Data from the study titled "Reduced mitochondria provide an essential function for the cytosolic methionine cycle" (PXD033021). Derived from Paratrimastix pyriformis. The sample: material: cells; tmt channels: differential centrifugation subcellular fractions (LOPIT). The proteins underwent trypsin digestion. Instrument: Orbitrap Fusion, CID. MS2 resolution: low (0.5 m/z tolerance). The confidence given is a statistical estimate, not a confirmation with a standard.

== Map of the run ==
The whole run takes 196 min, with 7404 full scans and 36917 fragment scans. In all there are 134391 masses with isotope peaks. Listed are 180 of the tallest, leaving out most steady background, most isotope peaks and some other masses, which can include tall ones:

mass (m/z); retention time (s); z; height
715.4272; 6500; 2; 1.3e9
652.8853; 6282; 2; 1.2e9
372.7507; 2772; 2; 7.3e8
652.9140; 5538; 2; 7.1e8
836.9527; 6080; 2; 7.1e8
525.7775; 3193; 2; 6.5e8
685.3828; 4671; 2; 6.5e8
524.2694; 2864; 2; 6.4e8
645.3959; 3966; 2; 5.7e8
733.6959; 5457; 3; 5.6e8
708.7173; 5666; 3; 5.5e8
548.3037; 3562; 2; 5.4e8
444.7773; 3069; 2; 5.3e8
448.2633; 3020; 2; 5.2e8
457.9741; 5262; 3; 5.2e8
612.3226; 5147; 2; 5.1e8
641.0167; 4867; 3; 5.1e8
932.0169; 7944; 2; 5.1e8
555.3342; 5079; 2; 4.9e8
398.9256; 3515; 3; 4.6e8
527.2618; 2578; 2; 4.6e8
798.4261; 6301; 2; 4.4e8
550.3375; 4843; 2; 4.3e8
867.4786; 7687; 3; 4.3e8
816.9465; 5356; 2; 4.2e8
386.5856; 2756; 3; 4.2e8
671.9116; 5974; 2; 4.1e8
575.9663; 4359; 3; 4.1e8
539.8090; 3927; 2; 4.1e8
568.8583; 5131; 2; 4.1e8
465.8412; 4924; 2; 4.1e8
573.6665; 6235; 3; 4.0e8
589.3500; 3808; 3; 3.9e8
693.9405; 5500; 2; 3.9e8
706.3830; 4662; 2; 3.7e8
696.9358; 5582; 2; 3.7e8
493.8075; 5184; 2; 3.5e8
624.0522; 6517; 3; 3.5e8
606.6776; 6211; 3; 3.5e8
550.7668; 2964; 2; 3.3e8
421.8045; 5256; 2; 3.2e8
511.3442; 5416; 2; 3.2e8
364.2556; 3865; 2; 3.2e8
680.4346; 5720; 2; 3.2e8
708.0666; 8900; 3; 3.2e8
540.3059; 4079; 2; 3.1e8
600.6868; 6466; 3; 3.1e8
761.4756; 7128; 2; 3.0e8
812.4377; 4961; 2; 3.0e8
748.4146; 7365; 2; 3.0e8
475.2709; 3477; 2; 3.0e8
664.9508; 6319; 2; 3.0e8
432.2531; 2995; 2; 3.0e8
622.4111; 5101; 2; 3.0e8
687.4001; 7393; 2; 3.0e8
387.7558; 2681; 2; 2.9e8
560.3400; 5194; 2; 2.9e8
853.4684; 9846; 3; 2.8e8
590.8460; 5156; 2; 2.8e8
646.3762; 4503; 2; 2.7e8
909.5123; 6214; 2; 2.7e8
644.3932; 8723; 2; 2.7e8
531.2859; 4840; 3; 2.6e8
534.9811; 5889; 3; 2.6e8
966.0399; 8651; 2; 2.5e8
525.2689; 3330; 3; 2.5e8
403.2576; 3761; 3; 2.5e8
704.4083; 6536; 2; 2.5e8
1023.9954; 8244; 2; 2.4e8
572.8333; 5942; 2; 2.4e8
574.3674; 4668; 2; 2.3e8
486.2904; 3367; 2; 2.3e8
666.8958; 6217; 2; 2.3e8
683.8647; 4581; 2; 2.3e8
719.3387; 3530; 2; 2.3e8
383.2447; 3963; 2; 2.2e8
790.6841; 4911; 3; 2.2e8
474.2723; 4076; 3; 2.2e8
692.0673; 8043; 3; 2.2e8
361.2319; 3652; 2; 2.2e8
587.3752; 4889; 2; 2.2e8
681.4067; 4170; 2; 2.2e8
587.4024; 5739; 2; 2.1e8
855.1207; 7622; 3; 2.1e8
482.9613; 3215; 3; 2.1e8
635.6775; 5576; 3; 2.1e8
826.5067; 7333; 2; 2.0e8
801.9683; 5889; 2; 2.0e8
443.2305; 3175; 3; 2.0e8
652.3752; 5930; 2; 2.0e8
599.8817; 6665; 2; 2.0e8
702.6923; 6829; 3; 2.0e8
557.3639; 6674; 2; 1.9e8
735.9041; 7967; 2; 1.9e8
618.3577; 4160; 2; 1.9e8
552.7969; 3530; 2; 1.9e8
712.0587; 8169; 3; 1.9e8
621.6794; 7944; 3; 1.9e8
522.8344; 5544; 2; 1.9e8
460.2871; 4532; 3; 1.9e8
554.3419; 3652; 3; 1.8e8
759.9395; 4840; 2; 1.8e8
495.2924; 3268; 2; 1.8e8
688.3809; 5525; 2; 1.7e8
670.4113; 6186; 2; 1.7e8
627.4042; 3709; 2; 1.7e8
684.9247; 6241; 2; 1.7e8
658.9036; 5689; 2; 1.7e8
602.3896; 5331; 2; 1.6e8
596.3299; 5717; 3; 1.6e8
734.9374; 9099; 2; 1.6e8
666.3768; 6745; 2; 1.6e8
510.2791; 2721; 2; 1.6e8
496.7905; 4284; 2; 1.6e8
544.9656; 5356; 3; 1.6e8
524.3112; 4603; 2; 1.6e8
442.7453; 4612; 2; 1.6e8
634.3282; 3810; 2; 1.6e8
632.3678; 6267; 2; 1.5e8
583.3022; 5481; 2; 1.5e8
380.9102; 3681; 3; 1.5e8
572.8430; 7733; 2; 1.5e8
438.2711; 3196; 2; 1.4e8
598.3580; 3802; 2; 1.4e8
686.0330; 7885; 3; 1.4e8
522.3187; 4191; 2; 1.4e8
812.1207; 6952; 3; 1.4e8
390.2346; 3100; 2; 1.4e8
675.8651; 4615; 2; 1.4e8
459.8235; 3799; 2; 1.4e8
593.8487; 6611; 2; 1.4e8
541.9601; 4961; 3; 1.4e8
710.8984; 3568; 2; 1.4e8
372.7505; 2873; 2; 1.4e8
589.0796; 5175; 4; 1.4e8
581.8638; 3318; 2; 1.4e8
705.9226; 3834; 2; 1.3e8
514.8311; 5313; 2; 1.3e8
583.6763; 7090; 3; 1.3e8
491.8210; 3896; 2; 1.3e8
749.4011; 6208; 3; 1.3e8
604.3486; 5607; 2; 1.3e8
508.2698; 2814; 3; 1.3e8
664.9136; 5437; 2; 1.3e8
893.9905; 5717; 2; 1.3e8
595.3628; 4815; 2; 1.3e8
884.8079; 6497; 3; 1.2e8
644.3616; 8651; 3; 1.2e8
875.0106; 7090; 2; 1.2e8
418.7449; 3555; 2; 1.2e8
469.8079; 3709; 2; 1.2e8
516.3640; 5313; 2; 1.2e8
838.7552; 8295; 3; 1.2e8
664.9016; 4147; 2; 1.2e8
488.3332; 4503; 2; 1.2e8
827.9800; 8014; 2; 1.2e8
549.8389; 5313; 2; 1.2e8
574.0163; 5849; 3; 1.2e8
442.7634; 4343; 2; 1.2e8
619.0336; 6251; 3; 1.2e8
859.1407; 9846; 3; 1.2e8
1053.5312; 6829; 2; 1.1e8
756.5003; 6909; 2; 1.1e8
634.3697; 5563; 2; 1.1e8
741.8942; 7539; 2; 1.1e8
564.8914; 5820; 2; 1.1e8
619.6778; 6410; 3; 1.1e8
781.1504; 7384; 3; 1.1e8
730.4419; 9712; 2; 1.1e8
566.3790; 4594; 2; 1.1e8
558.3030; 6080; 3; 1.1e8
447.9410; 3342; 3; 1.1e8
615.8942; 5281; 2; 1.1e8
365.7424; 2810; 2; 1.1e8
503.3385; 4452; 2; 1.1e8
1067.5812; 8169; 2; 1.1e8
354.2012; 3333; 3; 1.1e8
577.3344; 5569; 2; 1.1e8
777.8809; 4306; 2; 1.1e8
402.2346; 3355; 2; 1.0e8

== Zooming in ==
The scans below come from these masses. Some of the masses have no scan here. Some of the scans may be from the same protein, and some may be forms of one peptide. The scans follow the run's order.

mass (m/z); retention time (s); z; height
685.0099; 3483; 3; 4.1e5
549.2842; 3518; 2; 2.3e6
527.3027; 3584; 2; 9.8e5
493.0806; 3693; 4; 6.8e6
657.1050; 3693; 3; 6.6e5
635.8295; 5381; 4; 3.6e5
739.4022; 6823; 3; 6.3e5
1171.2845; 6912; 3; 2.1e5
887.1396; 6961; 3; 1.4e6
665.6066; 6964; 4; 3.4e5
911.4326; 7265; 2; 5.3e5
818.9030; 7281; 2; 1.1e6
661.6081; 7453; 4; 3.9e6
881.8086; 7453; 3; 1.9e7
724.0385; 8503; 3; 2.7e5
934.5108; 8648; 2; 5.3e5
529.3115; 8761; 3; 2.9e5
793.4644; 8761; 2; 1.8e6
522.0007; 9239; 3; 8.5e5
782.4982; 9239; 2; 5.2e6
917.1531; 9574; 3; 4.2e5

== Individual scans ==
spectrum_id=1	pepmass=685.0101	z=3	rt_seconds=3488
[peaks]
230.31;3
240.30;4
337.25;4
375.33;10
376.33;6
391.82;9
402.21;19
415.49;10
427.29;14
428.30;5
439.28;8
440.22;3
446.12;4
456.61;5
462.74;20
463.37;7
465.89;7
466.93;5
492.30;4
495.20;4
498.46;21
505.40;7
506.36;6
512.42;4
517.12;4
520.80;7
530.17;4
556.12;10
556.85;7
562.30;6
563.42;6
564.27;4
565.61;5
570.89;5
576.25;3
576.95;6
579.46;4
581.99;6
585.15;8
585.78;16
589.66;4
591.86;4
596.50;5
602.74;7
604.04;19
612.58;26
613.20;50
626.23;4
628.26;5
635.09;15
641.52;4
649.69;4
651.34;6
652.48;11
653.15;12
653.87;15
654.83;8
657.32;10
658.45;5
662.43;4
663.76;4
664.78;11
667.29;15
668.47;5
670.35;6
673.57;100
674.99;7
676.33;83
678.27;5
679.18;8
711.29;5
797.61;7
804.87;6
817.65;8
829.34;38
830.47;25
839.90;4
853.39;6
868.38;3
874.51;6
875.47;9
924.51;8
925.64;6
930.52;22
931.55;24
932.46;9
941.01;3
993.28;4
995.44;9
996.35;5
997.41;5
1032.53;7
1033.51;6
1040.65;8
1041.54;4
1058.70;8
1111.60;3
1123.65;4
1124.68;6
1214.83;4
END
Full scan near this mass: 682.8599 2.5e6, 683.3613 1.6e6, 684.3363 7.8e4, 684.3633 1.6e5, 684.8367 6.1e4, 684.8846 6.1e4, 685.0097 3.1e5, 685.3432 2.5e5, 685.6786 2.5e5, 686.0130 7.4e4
Assignment: (+229.16)-GDPGEPAAAQTPTNAAAER
Reliability: 0.99
Lower-ranked matches: none
From: BRCT domain-containing protein (PAPYR_730, A0ABQ8UUB9)
Fragment ions: 375.33 -> y3 | 391.82 -> b6++ | 402.21 -> b2 | 415.49 -> y8++ | 427.29 -> b7++ | 446.12 -> y4 | 462.74 -> b8++ | 465.89 -> y9++ | 498.46 -> b9++ | 517.12 -> y5 | 604.04 -> b11-H2O++ | 613.20 -> b11++ | 652.48 -> b12-H2O++ | 657.32 -> a5 | 667.29 -> b5-H2O | 668.47 -> b5-H2O isotope | 676.33 -> y14-NH3++ or y14-H2O++ | 829.34 -> y8 | 830.47 -> y8 isotope | 853.39 -> b7 | 924.51 -> b8 | 925.64 -> b8 isotope | 930.52 -> y9 | 995.44 -> b9 | 996.35 -> b9 isotope | 1058.70 -> y10 | 1123.65 -> b10

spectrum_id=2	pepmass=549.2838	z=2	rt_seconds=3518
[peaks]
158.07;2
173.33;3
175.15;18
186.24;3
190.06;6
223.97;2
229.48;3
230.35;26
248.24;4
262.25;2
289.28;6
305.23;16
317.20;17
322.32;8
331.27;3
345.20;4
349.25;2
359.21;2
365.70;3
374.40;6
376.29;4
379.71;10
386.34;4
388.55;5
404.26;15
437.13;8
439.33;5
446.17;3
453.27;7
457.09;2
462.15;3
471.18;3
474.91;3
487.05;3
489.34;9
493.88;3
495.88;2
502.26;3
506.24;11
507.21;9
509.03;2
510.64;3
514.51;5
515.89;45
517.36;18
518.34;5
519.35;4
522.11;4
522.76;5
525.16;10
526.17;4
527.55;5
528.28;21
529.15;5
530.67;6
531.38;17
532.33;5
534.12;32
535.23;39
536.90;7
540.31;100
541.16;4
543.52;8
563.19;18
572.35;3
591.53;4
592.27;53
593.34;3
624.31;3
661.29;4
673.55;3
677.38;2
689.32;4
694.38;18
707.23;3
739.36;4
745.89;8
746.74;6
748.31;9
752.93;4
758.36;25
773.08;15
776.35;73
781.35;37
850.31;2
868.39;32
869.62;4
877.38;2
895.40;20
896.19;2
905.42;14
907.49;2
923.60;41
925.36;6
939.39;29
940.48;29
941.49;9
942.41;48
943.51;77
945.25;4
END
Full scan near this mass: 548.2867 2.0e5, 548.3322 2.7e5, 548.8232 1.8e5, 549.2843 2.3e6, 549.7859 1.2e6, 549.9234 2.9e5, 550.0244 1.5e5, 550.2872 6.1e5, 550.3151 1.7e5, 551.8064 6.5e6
Assignment: (+229.16)-SSMGPSFR
Reliability: 0.99
Lower-ranked matches: none
From: 60S ribosomal protein L10a (PAPYR_5675, A0ABQ8UKK6)
Fragment ions: 158.07 -> y1-NH3 | 175.15 -> y1 | 289.28 -> a1 | 305.23 -> y2-NH3 | 317.20 -> b1 | 322.32 -> y2 | 376.29 -> a2 | 404.26 -> b2 | 506.24 -> y4 | 517.36 -> b3-H2O | 518.34 -> b3-H2O isotope | 535.23 -> b3 | 540.31 -> precursor-H2O++ | 563.19 -> y5 | 592.27 -> b4 | 593.34 -> b4 isotope | 689.32 -> b5 | 694.38 -> y6 | 758.36 -> b6-H2O | 776.35 -> b6 | 781.35 -> y7 | 895.40 -> a7 | 905.42 -> b7-H2O

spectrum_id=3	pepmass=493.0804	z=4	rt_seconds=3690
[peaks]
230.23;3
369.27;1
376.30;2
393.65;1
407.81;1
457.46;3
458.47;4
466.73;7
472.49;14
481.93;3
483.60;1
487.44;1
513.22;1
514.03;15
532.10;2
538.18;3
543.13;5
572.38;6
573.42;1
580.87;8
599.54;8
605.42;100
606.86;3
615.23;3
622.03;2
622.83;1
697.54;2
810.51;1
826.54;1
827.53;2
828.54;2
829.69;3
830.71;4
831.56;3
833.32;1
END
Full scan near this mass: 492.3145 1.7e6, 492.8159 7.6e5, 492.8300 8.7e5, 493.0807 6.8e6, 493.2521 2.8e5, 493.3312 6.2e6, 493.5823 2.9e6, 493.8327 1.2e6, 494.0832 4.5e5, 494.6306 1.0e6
Assignment: (+229.16)-LNK(+229.16)EPK(+229.16)PVK(+229.16)
Reliability: 0.98
Lower-ranked matches: none
From: 60S ribosomal protein L10a (PAPYR_5675, A0ABQ8UKK6)
Fragment ions: 376.30 -> y1 | 472.49 -> b4++ | 514.03 -> y5++ | 572.38 -> y3 | 573.42 -> y3 isotope

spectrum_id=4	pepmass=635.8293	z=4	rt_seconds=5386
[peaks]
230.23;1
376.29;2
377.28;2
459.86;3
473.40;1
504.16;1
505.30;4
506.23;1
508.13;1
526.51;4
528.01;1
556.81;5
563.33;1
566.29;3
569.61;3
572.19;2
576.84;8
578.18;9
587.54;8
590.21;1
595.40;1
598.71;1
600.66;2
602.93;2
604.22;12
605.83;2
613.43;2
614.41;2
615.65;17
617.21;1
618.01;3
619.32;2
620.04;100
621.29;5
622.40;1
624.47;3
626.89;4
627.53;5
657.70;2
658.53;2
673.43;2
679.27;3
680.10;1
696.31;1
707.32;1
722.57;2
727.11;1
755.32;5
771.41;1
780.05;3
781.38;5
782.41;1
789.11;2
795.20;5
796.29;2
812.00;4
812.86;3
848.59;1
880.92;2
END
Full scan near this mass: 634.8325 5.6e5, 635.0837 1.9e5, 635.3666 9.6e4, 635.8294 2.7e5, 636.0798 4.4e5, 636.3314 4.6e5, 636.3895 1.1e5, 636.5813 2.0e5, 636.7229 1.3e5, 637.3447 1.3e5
Assignment: (+229.16)-M(+15.99)EVTEEWK(+229.16)DHFEEK(+229.16)
Reliability: 0.75
Lower-ranked matches: none
From: Uncharacterized protein (PAPYR_4411, A0ABQ8UNR3), if the peptide is right
Fragment ions: 376.29 -> y1 | 459.86 -> y5++ | 505.30 -> y2 | 587.54 -> b10+++ | 781.38 -> y4 | 782.41 -> y4 isotope | 812.00 -> b9++

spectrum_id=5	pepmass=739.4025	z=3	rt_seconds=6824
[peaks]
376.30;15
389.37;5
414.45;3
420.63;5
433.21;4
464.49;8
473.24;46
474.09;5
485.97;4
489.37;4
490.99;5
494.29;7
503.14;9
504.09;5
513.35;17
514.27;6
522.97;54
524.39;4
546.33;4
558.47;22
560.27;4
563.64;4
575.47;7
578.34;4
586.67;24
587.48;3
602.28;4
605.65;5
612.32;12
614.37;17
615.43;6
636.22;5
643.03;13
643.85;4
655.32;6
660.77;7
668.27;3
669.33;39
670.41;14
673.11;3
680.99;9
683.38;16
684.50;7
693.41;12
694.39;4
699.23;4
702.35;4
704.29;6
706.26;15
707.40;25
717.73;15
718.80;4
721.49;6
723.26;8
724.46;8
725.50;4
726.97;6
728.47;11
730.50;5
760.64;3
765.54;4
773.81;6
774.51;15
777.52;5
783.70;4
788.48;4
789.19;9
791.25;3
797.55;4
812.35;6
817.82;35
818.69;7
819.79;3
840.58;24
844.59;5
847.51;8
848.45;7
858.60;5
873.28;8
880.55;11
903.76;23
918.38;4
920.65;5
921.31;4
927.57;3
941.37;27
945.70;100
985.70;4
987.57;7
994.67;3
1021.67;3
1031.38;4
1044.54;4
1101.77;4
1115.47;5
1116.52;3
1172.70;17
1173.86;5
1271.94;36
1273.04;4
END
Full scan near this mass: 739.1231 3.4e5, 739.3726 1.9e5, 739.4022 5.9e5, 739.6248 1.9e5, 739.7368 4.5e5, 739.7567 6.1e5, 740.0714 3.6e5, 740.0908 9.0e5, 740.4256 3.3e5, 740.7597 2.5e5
Assignment: (+229.16)-TTNFFFGAGVPAYTHK(+229.16)
Reliability: 0.99
Lower-ranked matches: none
From: Acyltransferase 3 domain-containing protein (PAPYR_9297, A0ABQ8U8Q0)
Fragment ions: 376.30 -> y1 | 473.24 -> y6++ | 513.35 -> y2 | 514.27 -> y2 isotope | 522.97 -> y7++ or b7++ | 546.33 -> b3 | 558.47 -> b8++ | 586.67 -> b9++ or y9++ | 614.37 -> y3 | 693.41 -> b4 | 694.39 -> b4 isotope | 777.52 -> y4 | 840.58 -> b5 | 927.57 -> y6-H2O | 945.70 -> y6 | 987.57 -> b6 | 1044.54 -> b7 | 1172.70 -> y9 or b9

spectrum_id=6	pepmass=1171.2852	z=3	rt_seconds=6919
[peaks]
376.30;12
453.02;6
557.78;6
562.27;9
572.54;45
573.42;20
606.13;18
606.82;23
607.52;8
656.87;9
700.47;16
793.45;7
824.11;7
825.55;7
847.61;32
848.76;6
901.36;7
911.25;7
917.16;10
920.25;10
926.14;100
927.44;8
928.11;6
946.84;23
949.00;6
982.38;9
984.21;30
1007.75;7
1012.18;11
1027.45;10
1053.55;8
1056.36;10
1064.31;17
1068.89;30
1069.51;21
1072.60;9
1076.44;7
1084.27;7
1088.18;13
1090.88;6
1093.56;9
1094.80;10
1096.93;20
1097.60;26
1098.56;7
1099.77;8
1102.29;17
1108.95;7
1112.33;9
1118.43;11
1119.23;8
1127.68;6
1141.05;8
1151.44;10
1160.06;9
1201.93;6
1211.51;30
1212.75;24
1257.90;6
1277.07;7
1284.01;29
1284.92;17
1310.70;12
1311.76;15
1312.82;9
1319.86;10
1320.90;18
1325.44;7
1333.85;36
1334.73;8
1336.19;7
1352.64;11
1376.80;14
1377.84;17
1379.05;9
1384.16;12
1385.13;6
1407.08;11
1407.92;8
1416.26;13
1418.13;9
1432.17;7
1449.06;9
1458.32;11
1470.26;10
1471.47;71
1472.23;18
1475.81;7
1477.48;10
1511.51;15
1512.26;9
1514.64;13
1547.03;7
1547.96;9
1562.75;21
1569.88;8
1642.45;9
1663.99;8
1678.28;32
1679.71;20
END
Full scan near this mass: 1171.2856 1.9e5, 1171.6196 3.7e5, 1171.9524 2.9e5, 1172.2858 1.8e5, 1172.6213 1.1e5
Assignment: (+229.16)-C(+57.02)TAPSPRPDVPQSSQQGLGPEFVFQPVK(+229.16)
Reliability: 0.99
Lower-ranked matches: none
From: Uncharacterized protein (PAPYR_4411, A0ABQ8UNR3)
Fragment ions: 376.30 -> y1 | 562.27 -> b3 | 572.54 -> y3 | 573.42 -> y3 isotope | 700.47 -> y4 | 825.55 -> b6-H2O | 847.61 -> y5 | 848.76 -> y5 isotope | 946.84 -> y6 | 1012.18 -> b17++ | 1053.55 -> y17++ | 1068.89 -> b18++ | 1088.18 -> b19-H2O++ | 1151.44 -> y19++ | 1211.51 -> b9 | 1284.01 -> b22++ | 1310.70 -> b10 | 1319.86 -> y9 | 1376.80 -> y10 | 1384.16 -> y23++ | 1407.08 -> b24++ | 1475.81 -> y25++ | 1511.51 -> y26++ | 1547.03 -> y12 | 1547.96 -> y12 isotope

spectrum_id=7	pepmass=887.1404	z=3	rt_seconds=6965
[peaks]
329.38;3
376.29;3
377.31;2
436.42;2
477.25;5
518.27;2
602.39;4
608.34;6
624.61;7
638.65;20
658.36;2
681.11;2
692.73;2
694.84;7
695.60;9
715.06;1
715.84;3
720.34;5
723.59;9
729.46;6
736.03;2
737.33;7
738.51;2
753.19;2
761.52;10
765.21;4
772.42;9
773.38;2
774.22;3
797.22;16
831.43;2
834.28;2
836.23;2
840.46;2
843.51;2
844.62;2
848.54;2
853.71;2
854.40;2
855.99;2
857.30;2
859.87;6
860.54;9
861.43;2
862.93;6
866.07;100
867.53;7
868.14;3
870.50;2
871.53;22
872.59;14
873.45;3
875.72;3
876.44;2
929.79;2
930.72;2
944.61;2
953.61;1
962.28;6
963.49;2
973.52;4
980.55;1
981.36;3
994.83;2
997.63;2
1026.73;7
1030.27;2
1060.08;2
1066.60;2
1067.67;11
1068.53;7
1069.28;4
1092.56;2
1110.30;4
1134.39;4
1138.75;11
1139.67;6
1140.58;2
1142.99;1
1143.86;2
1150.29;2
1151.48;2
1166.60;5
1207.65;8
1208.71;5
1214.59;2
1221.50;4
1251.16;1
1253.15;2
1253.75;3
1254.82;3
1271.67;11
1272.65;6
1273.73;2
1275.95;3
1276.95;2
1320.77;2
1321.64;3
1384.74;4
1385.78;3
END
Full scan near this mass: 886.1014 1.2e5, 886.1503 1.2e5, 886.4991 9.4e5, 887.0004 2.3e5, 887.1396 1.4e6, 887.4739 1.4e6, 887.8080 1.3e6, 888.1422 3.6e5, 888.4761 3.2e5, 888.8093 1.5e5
Assignment: (+229.16)-VLC(+57.02)LGVPVAHLGM(+15.99)SNEEMTK(+229.16)
Reliability: 0.99
Lower-ranked matches: none
From: 60S ribosomal protein L10a (PAPYR_5675, A0ABQ8UKK6)
Fragment ions: 329.38 -> b1 | 376.29 -> y1 | 477.25 -> y2 | 602.39 -> b3 | 608.34 -> y3 | 638.65 -> b10++ | 723.59 -> b12++ | 737.33 -> y4 | 738.51 -> y4 isotope | 761.52 -> y11++ | 772.42 -> b5 | 773.38 -> b5 isotope | 797.22 -> b13++ or y12++ | 866.07 -> y5 | 871.53 -> b6 | 872.59 -> b6 isotope | 944.61 -> y15++ | 1026.73 -> b17++ | 1067.67 -> b8 or y7 | 1138.75 -> b9 | 1139.67 -> b9 isotope | 1271.67 -> y9 | 1272.65 -> y9 isotope | 1275.95 -> b10 | 1276.95 -> b10 isotope | 1384.74 -> y10 | 1385.78 -> y10 isotope

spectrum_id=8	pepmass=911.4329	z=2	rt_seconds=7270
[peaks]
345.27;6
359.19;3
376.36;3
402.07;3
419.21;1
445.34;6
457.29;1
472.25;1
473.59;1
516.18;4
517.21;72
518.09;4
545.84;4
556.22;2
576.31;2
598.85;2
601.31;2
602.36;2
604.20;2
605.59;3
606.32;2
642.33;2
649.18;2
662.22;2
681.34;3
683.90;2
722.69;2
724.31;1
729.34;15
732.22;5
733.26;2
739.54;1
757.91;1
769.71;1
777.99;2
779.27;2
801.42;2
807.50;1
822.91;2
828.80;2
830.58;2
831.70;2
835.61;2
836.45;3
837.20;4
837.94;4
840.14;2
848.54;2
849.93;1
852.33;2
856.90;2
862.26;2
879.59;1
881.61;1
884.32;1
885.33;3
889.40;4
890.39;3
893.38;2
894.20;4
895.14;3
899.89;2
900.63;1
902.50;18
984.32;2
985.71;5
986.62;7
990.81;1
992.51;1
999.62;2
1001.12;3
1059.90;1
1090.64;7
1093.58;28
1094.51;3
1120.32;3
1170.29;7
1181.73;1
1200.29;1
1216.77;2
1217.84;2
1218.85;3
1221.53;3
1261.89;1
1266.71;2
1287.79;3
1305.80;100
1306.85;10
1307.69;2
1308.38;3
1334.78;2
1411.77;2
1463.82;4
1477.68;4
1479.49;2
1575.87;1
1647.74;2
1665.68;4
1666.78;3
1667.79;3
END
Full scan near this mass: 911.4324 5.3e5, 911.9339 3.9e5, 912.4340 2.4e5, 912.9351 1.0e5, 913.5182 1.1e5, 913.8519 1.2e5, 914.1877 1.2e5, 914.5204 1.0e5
Assignment: (+229.16)-DGDPDTMEMLELAR
Reliability: 0.99
Lower-ranked matches: none
From: SYO1-like TPR repeats domain-containing protein (PAPYR_6812, A0ABQ8UGY9)
Fragment ions: 345.27 -> b1 | 359.19 -> y3 | 402.07 -> b2 | 517.21 -> b3 | 518.09 -> b3 isotope | 729.34 -> b5 | 902.50 -> precursor-H2O++ | 1090.64 -> b8 | 1093.58 -> y9 | 1094.51 -> y9 isotope | 1221.53 -> b9 | 1287.79 -> y11-H2O | 1305.80 -> y11 | 1306.85 -> y11 isotope | 1334.78 -> b10 | 1463.82 -> b11 | 1477.68 -> y13 | 1647.74 -> b13

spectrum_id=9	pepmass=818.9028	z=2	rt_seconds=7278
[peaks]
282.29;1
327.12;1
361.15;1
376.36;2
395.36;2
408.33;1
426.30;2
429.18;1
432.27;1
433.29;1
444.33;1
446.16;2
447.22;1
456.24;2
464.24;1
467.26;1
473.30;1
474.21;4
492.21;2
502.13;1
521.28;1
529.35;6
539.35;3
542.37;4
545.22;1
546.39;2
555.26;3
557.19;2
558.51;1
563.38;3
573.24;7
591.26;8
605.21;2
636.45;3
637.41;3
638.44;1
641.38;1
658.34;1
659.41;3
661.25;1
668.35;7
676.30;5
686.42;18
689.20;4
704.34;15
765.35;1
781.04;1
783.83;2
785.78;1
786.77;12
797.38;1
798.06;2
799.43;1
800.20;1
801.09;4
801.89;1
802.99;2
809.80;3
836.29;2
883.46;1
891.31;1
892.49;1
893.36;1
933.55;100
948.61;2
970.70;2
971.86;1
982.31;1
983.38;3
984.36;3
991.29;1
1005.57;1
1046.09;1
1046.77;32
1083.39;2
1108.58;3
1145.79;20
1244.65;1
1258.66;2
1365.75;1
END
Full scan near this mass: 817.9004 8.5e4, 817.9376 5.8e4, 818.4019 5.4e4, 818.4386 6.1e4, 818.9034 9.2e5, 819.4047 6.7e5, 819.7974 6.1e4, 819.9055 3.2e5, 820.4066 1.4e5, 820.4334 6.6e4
Assignment: FSGSIVLPFC(+57.02)PC(+57.02)PR
Reliability: 0.99
Lower-ranked matches: none
From: 60S ribosomal protein L10a (PAPYR_5675, A0ABQ8UKK6)
Fragment ions: 474.21 -> b5-H2O | 492.21 -> b5 | 529.35 -> y4 | 563.38 -> a6 | 591.26 -> b6 | 686.42 -> b7-H2O | 689.20 -> y5 | 704.34 -> b7 | 933.55 -> y7 | 1046.77 -> y8 | 1108.58 -> b10 | 1145.79 -> y9

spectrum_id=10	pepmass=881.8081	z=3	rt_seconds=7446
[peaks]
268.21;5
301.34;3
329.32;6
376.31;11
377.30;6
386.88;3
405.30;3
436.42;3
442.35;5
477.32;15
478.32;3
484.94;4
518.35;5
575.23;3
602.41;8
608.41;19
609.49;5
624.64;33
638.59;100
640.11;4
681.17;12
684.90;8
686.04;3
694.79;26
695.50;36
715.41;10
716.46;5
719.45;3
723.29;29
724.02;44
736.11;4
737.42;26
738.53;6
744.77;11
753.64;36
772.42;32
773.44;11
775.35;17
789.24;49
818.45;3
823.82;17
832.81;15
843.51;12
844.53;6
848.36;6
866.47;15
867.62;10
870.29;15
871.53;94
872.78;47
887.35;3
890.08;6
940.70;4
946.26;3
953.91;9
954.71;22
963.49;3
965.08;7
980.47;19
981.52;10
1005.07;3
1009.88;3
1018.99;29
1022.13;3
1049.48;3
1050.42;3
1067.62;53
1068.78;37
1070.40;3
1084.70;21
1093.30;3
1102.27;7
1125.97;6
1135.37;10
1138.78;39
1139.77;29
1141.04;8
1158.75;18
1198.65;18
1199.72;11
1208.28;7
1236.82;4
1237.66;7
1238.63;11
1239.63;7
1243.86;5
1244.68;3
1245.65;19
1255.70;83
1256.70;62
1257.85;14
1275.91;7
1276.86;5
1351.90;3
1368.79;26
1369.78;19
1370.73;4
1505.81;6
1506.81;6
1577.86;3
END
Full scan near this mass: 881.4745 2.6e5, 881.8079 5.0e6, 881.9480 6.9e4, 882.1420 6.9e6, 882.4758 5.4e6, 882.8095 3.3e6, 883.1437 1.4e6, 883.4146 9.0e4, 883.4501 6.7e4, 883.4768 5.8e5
Relative to scan 7, the neutral mass is about 16.00 Da lighter. Recurring here: scan 7's b10, b10++, b12++, y1, y2, y3, y4 and y5. Moved by the same mass, divided by the ion's charge: scan 7's b17++ to 1018.99, y9 to 1255.70, y10 to 1368.79, y11++ to 753.64.
Assignment: (+229.16)-VLC(+57.02)LGVPVAHLGMSNEEMTK(+229.16)
Reliability: 0.99
Lower-ranked matches: none
From: 60S ribosomal protein L10a (PAPYR_5675, A0ABQ8UKK6)
Fragment ions: 301.34 -> a1 | 329.32 -> b1 | 376.31 -> y1 | 442.35 -> b2 | 477.32 -> y2 | 478.32 -> y2 isotope | 602.41 -> b3 | 608.41 -> y3 | 609.49 -> y3 isotope | 624.64 -> y15+++ | 638.59 -> b10++ | 684.90 -> y10++ | 694.79 -> b11++ | 715.41 -> b4 | 716.46 -> b4 isotope | 719.45 -> y4-H2O | 723.29 -> b12++ | 737.42 -> y4 | 738.53 -> y4 isotope | 753.64 -> y11++ | 772.42 -> b5 | 773.44 -> b5 isotope | 789.24 -> b13++ or y12++ | 832.81 -> b14++ | 843.51 -> a6 | 866.47 -> y5 | 867.62 -> y5 isotope | 871.53 -> b6 | 953.91 -> b16++ | 963.49 -> y6-NH3 | 965.08 -> y16++ | 980.47 -> y6 | 981.52 -> y6 isotope | 1018.99 -> b17++ | 1067.62 -> y7 or b8 | 1138.78 -> b9 | 1139.77 -> b9 isotope | 1198.65 -> y8 | 1199.72 -> y8 isotope | 1237.66 -> y9-H2O | 1238.63 -> y9-NH3 | 1239.63 -> y9-NH3 isotope | 1255.70 -> y9 | 1256.70 -> y9 isotope | 1275.91 -> b10 | 1276.86 -> b10 isotope | 1368.79 -> y10 | 1369.78 -> y10 isotope | 1505.81 -> y11 | 1506.81 -> y11 isotope

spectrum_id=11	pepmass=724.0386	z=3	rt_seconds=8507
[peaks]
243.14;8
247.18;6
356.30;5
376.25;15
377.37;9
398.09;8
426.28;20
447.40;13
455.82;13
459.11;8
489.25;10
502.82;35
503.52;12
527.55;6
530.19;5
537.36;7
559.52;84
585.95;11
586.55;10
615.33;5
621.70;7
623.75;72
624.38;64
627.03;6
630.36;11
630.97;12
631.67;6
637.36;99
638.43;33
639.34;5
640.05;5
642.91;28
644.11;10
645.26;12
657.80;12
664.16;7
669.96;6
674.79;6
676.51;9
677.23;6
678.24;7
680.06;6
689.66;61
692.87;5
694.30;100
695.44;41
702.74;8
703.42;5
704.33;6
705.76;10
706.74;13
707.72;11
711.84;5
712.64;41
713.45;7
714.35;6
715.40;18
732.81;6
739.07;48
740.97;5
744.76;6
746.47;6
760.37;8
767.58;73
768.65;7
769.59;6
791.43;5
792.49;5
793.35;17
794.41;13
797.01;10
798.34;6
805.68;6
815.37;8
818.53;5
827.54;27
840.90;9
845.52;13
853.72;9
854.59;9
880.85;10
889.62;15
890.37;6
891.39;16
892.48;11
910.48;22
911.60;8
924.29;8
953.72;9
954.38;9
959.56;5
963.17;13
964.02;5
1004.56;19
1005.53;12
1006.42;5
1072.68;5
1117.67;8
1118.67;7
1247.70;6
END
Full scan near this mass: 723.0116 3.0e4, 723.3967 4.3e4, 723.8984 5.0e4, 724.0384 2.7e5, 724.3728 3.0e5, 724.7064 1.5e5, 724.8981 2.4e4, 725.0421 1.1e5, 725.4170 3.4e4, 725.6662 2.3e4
Assignment: (+229.16)-SEQWMLLEMVGPNPGPR
Reliability: 0.99
Lower-ranked matches: none
From: Serine/threonine-protein phosphatase (PAPYR_4335, A0ABQ8UQI0)
Fragment ions: 426.28 -> y4 | 502.82 -> b6++ | 527.55 -> y10++ | 559.52 -> b7++ | 623.75 -> b8++ | 637.36 -> y6 | 638.43 -> y6 isotope | 689.66 -> b9++ | 694.30 -> y7 | 695.44 -> y7 isotope | 705.76 -> y13++ | 739.07 -> b10++ | 760.37 -> b4 | 767.58 -> b11++ | 793.35 -> y8 | 891.39 -> b5 | 892.48 -> b5 isotope | 924.29 -> y9 | 1004.56 -> b6 | 1005.53 -> b6 isotope | 1117.67 -> b7 | 1118.67 -> b7 isotope

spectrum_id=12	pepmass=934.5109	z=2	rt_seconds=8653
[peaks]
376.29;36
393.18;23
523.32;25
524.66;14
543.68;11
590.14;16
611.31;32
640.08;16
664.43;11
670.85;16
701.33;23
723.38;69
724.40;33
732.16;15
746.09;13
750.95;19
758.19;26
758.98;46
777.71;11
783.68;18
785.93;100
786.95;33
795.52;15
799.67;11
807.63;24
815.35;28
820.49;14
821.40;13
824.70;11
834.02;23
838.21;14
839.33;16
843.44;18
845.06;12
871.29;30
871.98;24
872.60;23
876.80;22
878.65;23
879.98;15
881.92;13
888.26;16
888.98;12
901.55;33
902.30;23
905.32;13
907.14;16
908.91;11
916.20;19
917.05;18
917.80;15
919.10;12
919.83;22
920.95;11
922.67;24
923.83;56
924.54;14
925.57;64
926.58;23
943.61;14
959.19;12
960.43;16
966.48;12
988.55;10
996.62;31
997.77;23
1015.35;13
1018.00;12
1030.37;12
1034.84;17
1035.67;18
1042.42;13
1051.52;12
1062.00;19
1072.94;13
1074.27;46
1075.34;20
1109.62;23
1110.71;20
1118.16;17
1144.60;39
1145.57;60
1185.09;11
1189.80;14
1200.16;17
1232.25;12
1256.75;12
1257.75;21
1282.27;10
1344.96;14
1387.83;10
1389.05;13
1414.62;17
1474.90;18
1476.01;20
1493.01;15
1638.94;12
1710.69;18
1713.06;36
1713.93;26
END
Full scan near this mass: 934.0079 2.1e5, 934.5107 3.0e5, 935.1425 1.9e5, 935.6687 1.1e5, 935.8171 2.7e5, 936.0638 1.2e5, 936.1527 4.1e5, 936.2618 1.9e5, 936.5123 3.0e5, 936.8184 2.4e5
Assignment: (+229.16)-YSMFLASDSLFK(+229.16) as its M+1 isotope
Reliability: 0.99
Lower-ranked matches: none
From: 60S ribosomal protein L10a (PAPYR_5675, A0ABQ8UKK6)
Fragment ions: 376.29 -> y1 | 393.18 -> b1 | 523.32 -> y2 | 611.31 -> b3 | 723.38 -> y4 | 724.40 -> y4 isotope | 758.19 -> b4 | 820.49 -> y5-H2O | 843.44 -> a5 | 871.29 -> b5 | 924.54 -> b6-H2O | 925.57 -> y6 | 926.58 -> y6 isotope | 996.62 -> y7 | 997.77 -> y7 isotope | 1109.62 -> y8 | 1110.71 -> y8 isotope | 1144.60 -> b8 | 1256.75 -> y9 | 1387.83 -> y10 | 1474.90 -> y11 | 1476.01 -> y11 isotope

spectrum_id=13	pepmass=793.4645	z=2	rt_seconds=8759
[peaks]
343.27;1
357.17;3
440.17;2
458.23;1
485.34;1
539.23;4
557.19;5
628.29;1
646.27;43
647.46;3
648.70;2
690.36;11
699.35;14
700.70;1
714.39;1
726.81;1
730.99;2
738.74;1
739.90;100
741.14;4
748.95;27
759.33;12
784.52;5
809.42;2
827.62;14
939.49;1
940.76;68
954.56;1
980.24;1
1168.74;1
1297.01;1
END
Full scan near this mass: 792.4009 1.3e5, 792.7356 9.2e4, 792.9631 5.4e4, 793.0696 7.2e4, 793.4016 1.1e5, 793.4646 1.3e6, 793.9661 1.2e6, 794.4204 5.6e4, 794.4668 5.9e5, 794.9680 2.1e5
Assignment: (+229.16)-LAAAGTIIPMQTVA
Reliability: 0.99
Lower-ranked matches: none
From: 60S ribosomal protein L10a (PAPYR_5675, A0ABQ8UKK6)
Fragment ions: 343.27 -> b1 | 485.34 -> b3 | 539.23 -> b4-NH3 | 646.27 -> y6 | 647.46 -> y6 isotope | 759.33 -> y7 | 784.52 -> precursor-H2O++ | 809.42 -> b7-H2O | 827.62 -> b7 | 940.76 -> b8 | 1168.74 -> b10

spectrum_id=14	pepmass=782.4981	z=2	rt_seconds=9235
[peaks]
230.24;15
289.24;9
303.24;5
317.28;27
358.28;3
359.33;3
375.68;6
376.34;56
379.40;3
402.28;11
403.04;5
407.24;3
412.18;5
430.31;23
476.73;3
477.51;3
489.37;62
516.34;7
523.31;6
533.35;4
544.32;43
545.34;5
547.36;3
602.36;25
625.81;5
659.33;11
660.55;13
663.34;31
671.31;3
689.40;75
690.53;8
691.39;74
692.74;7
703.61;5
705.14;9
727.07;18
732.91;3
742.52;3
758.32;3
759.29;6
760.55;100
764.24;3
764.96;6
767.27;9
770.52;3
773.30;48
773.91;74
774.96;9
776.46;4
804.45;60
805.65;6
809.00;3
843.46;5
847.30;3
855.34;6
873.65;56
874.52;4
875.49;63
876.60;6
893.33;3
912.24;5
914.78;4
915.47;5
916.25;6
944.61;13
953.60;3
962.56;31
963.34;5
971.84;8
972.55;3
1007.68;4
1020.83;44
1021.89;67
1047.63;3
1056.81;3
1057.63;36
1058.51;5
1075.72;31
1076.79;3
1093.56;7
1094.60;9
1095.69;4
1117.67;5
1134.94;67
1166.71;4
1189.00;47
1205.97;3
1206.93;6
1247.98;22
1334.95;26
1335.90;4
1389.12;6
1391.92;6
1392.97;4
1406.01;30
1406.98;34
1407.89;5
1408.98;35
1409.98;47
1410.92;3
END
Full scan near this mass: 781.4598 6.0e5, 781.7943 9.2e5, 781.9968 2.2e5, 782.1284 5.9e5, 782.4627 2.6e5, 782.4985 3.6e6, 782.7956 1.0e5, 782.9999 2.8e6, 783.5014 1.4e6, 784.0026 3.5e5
Assignment: (+229.16)-SINFLASLLK(+229.16)
Reliability: 0.99
Lower-ranked matches: none
From: 60S ribosomal protein L10a (PAPYR_5675, A0ABQ8UKK6)
Fragment ions: 289.24 -> a1 | 317.28 -> b1 | 358.28 -> y1-H2O | 359.33 -> y1-NH3 | 376.34 -> y1 | 402.28 -> a2 | 430.31 -> b2 | 489.37 -> y2 | 516.34 -> a3 | 544.32 -> b3 | 545.34 -> b3 isotope | 602.36 -> y3 | 689.40 -> y4 | 690.53 -> y4 isotope | 691.39 -> b4 | 742.52 -> y5-H2O | 760.55 -> y5 | 773.91 -> precursor-H2O++ | 804.45 -> b5 | 805.65 -> b5 isotope | 873.65 -> y6 | 874.52 -> y6 isotope | 875.49 -> b6 | 876.60 -> b6 isotope | 944.61 -> b7-H2O | 962.56 -> b7 | 1020.83 -> y7 | 1047.63 -> a8 | 1057.63 -> b8-H2O | 1058.51 -> b8-H2O isotope | 1075.72 -> b8 | 1076.79 -> b8 isotope | 1117.67 -> y8-NH3 | 1247.98 -> y9

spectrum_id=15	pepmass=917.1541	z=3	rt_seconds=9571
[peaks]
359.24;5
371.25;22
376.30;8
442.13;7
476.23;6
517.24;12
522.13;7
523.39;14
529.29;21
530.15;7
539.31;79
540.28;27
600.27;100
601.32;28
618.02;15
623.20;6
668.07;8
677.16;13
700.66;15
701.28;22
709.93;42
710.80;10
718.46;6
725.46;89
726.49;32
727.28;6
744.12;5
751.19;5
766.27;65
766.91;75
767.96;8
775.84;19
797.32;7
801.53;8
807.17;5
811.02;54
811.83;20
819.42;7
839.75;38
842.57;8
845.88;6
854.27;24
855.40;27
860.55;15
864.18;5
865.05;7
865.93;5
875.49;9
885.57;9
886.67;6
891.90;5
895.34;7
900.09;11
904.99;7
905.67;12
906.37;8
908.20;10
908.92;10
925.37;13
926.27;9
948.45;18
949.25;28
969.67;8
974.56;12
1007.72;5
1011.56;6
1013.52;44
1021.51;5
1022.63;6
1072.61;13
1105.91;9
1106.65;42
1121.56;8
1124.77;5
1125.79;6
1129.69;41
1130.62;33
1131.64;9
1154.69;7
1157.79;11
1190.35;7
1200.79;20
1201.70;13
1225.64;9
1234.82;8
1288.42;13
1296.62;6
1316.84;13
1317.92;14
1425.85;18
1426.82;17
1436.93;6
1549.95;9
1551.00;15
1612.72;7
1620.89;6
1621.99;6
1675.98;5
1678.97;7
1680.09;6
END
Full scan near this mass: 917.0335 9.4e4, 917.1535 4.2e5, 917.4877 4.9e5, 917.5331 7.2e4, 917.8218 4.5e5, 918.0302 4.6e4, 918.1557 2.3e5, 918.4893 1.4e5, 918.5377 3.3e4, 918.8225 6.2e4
Assignment: (+229.16)-EAVAPPPDDLTTLAGFAEWPAPVR
Reliability: 0.99
Lower-ranked matches: none
From: BRCT domain-containing protein (PAPYR_730, A0ABQ8UUB9)
Fragment ions: 359.24 -> b1 | 371.25 -> y3 | 442.13 -> y4 | 529.29 -> b3 | 530.15 -> b3 isotope | 539.31 -> y5 | 540.28 -> y5 isotope | 600.27 -> b4 | 601.32 -> b4 isotope | 618.02 -> b10++ | 709.93 -> b12-H2O++ | 725.46 -> y6 | 726.49 -> y6 isotope | 775.84 -> b13++ | 811.02 -> b14++ | 839.75 -> b15++ | 854.27 -> y7 | 925.37 -> y8 | 926.27 -> y8 isotope | 948.45 -> b17++ | 969.67 -> y18-H2O++ | 1013.52 -> b18++ | 1072.61 -> y9 | 1105.91 -> b19++ | 1121.56 -> b9 | 1129.69 -> y10 | 1130.62 -> y10 isotope | 1154.69 -> b20++ | 1190.35 -> b21++ | 1200.79 -> y11 | 1201.70 -> y11 isotope | 1234.82 -> b10 | 1288.42 -> b23++ | 1296.62 -> y12-NH3 | 1436.93 -> b12 | 1549.95 -> b13 | 1620.89 -> b14 | 1621.99 -> b14 isotope

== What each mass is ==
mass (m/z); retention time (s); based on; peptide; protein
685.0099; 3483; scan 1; (+229.16)-GDPGEPAAAQTPTNAAAER; BRCT domain-containing protein (A0ABQ8UUB9)
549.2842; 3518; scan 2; (+229.16)-SSMGPSFR; 60S ribosomal protein L10a (A0ABQ8UKK6)
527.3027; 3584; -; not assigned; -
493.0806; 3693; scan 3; (+229.16)-LNK(+229.16)EPK(+229.16)PVK(+229.16); 60S ribosomal protein L10a (A0ABQ8UKK6)
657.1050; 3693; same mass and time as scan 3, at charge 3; (+229.16)-LNK(+229.16)EPK(+229.16)PVK(+229.16); 60S ribosomal protein L10a (A0ABQ8UKK6)
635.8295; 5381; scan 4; (+229.16)-M(+15.99)EVTEEWK(+229.16)DHFEEK(+229.16) (uncertain); Uncharacterized protein (A0ABQ8UNR3), if the peptide is right
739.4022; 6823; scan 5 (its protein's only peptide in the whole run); (+229.16)-TTNFFFGAGVPAYTHK(+229.16); Acyltransferase 3 domain-containing protein (A0ABQ8U8Q0) (rests on one peptide)
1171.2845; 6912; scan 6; (+229.16)-C(+57.02)TAPSPRPDVPQSSQQGLGPEFVFQPVK(+229.16); Uncharacterized protein (A0ABQ8UNR3)
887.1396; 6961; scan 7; (+229.16)-VLC(+57.02)LGVPVAHLGM(+15.99)SNEEMTK(+229.16); 60S ribosomal protein L10a (A0ABQ8UKK6)
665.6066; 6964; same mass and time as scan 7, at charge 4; (+229.16)-VLC(+57.02)LGVPVAHLGM(+15.99)SNEEMTK(+229.16); 60S ribosomal protein L10a (A0ABQ8UKK6)
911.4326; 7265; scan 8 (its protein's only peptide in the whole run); (+229.16)-DGDPDTMEMLELAR; SYO1-like TPR repeats domain-containing protein (A0ABQ8UGY9) (rests on one peptide)
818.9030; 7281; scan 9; FSGSIVLPFC(+57.02)PC(+57.02)PR; 60S ribosomal protein L10a (A0ABQ8UKK6)
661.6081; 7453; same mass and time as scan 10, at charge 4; (+229.16)-VLC(+57.02)LGVPVAHLGMSNEEMTK(+229.16); 60S ribosomal protein L10a (A0ABQ8UKK6)
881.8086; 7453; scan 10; (+229.16)-VLC(+57.02)LGVPVAHLGMSNEEMTK(+229.16); 60S ribosomal protein L10a (A0ABQ8UKK6)
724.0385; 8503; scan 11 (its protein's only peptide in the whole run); (+229.16)-SEQWMLLEMVGPNPGPR; Serine/threonine-protein phosphatase (A0ABQ8UQI0) (rests on one peptide)
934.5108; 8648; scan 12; (+229.16)-YSMFLASDSLFK(+229.16) as its M+1 isotope; 60S ribosomal protein L10a (A0ABQ8UKK6)
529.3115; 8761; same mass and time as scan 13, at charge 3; (+229.16)-LAAAGTIIPMQTVA; 60S ribosomal protein L10a (A0ABQ8UKK6)
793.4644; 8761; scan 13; (+229.16)-LAAAGTIIPMQTVA; 60S ribosomal protein L10a (A0ABQ8UKK6)
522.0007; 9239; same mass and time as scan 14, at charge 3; (+229.16)-SINFLASLLK(+229.16); 60S ribosomal protein L10a (A0ABQ8UKK6)
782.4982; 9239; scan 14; (+229.16)-SINFLASLLK(+229.16); 60S ribosomal protein L10a (A0ABQ8UKK6)
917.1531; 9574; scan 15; (+229.16)-EAVAPPPDDLTTLAGFAEWPAPVR; BRCT domain-containing protein (A0ABQ8UUB9)

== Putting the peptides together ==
- Scans 1 and 15: 2 peptides of BRCT domain-containing protein (PAPYR_730, A0ABQ8UUB9). These scans cover residues 1039-1057 and 1789-1812 of its 1895 residues.
- Scans 2, 3, 7, 9, 10, 12, 13 and 14: 7 peptides of 60S ribosomal protein L10a (PAPYR_5675, A0ABQ8UKK6). These scans cover residues 48-61, 79-92, 97-105, 111-122, 166-185, 190-199 and 212-219 of its 221 residues.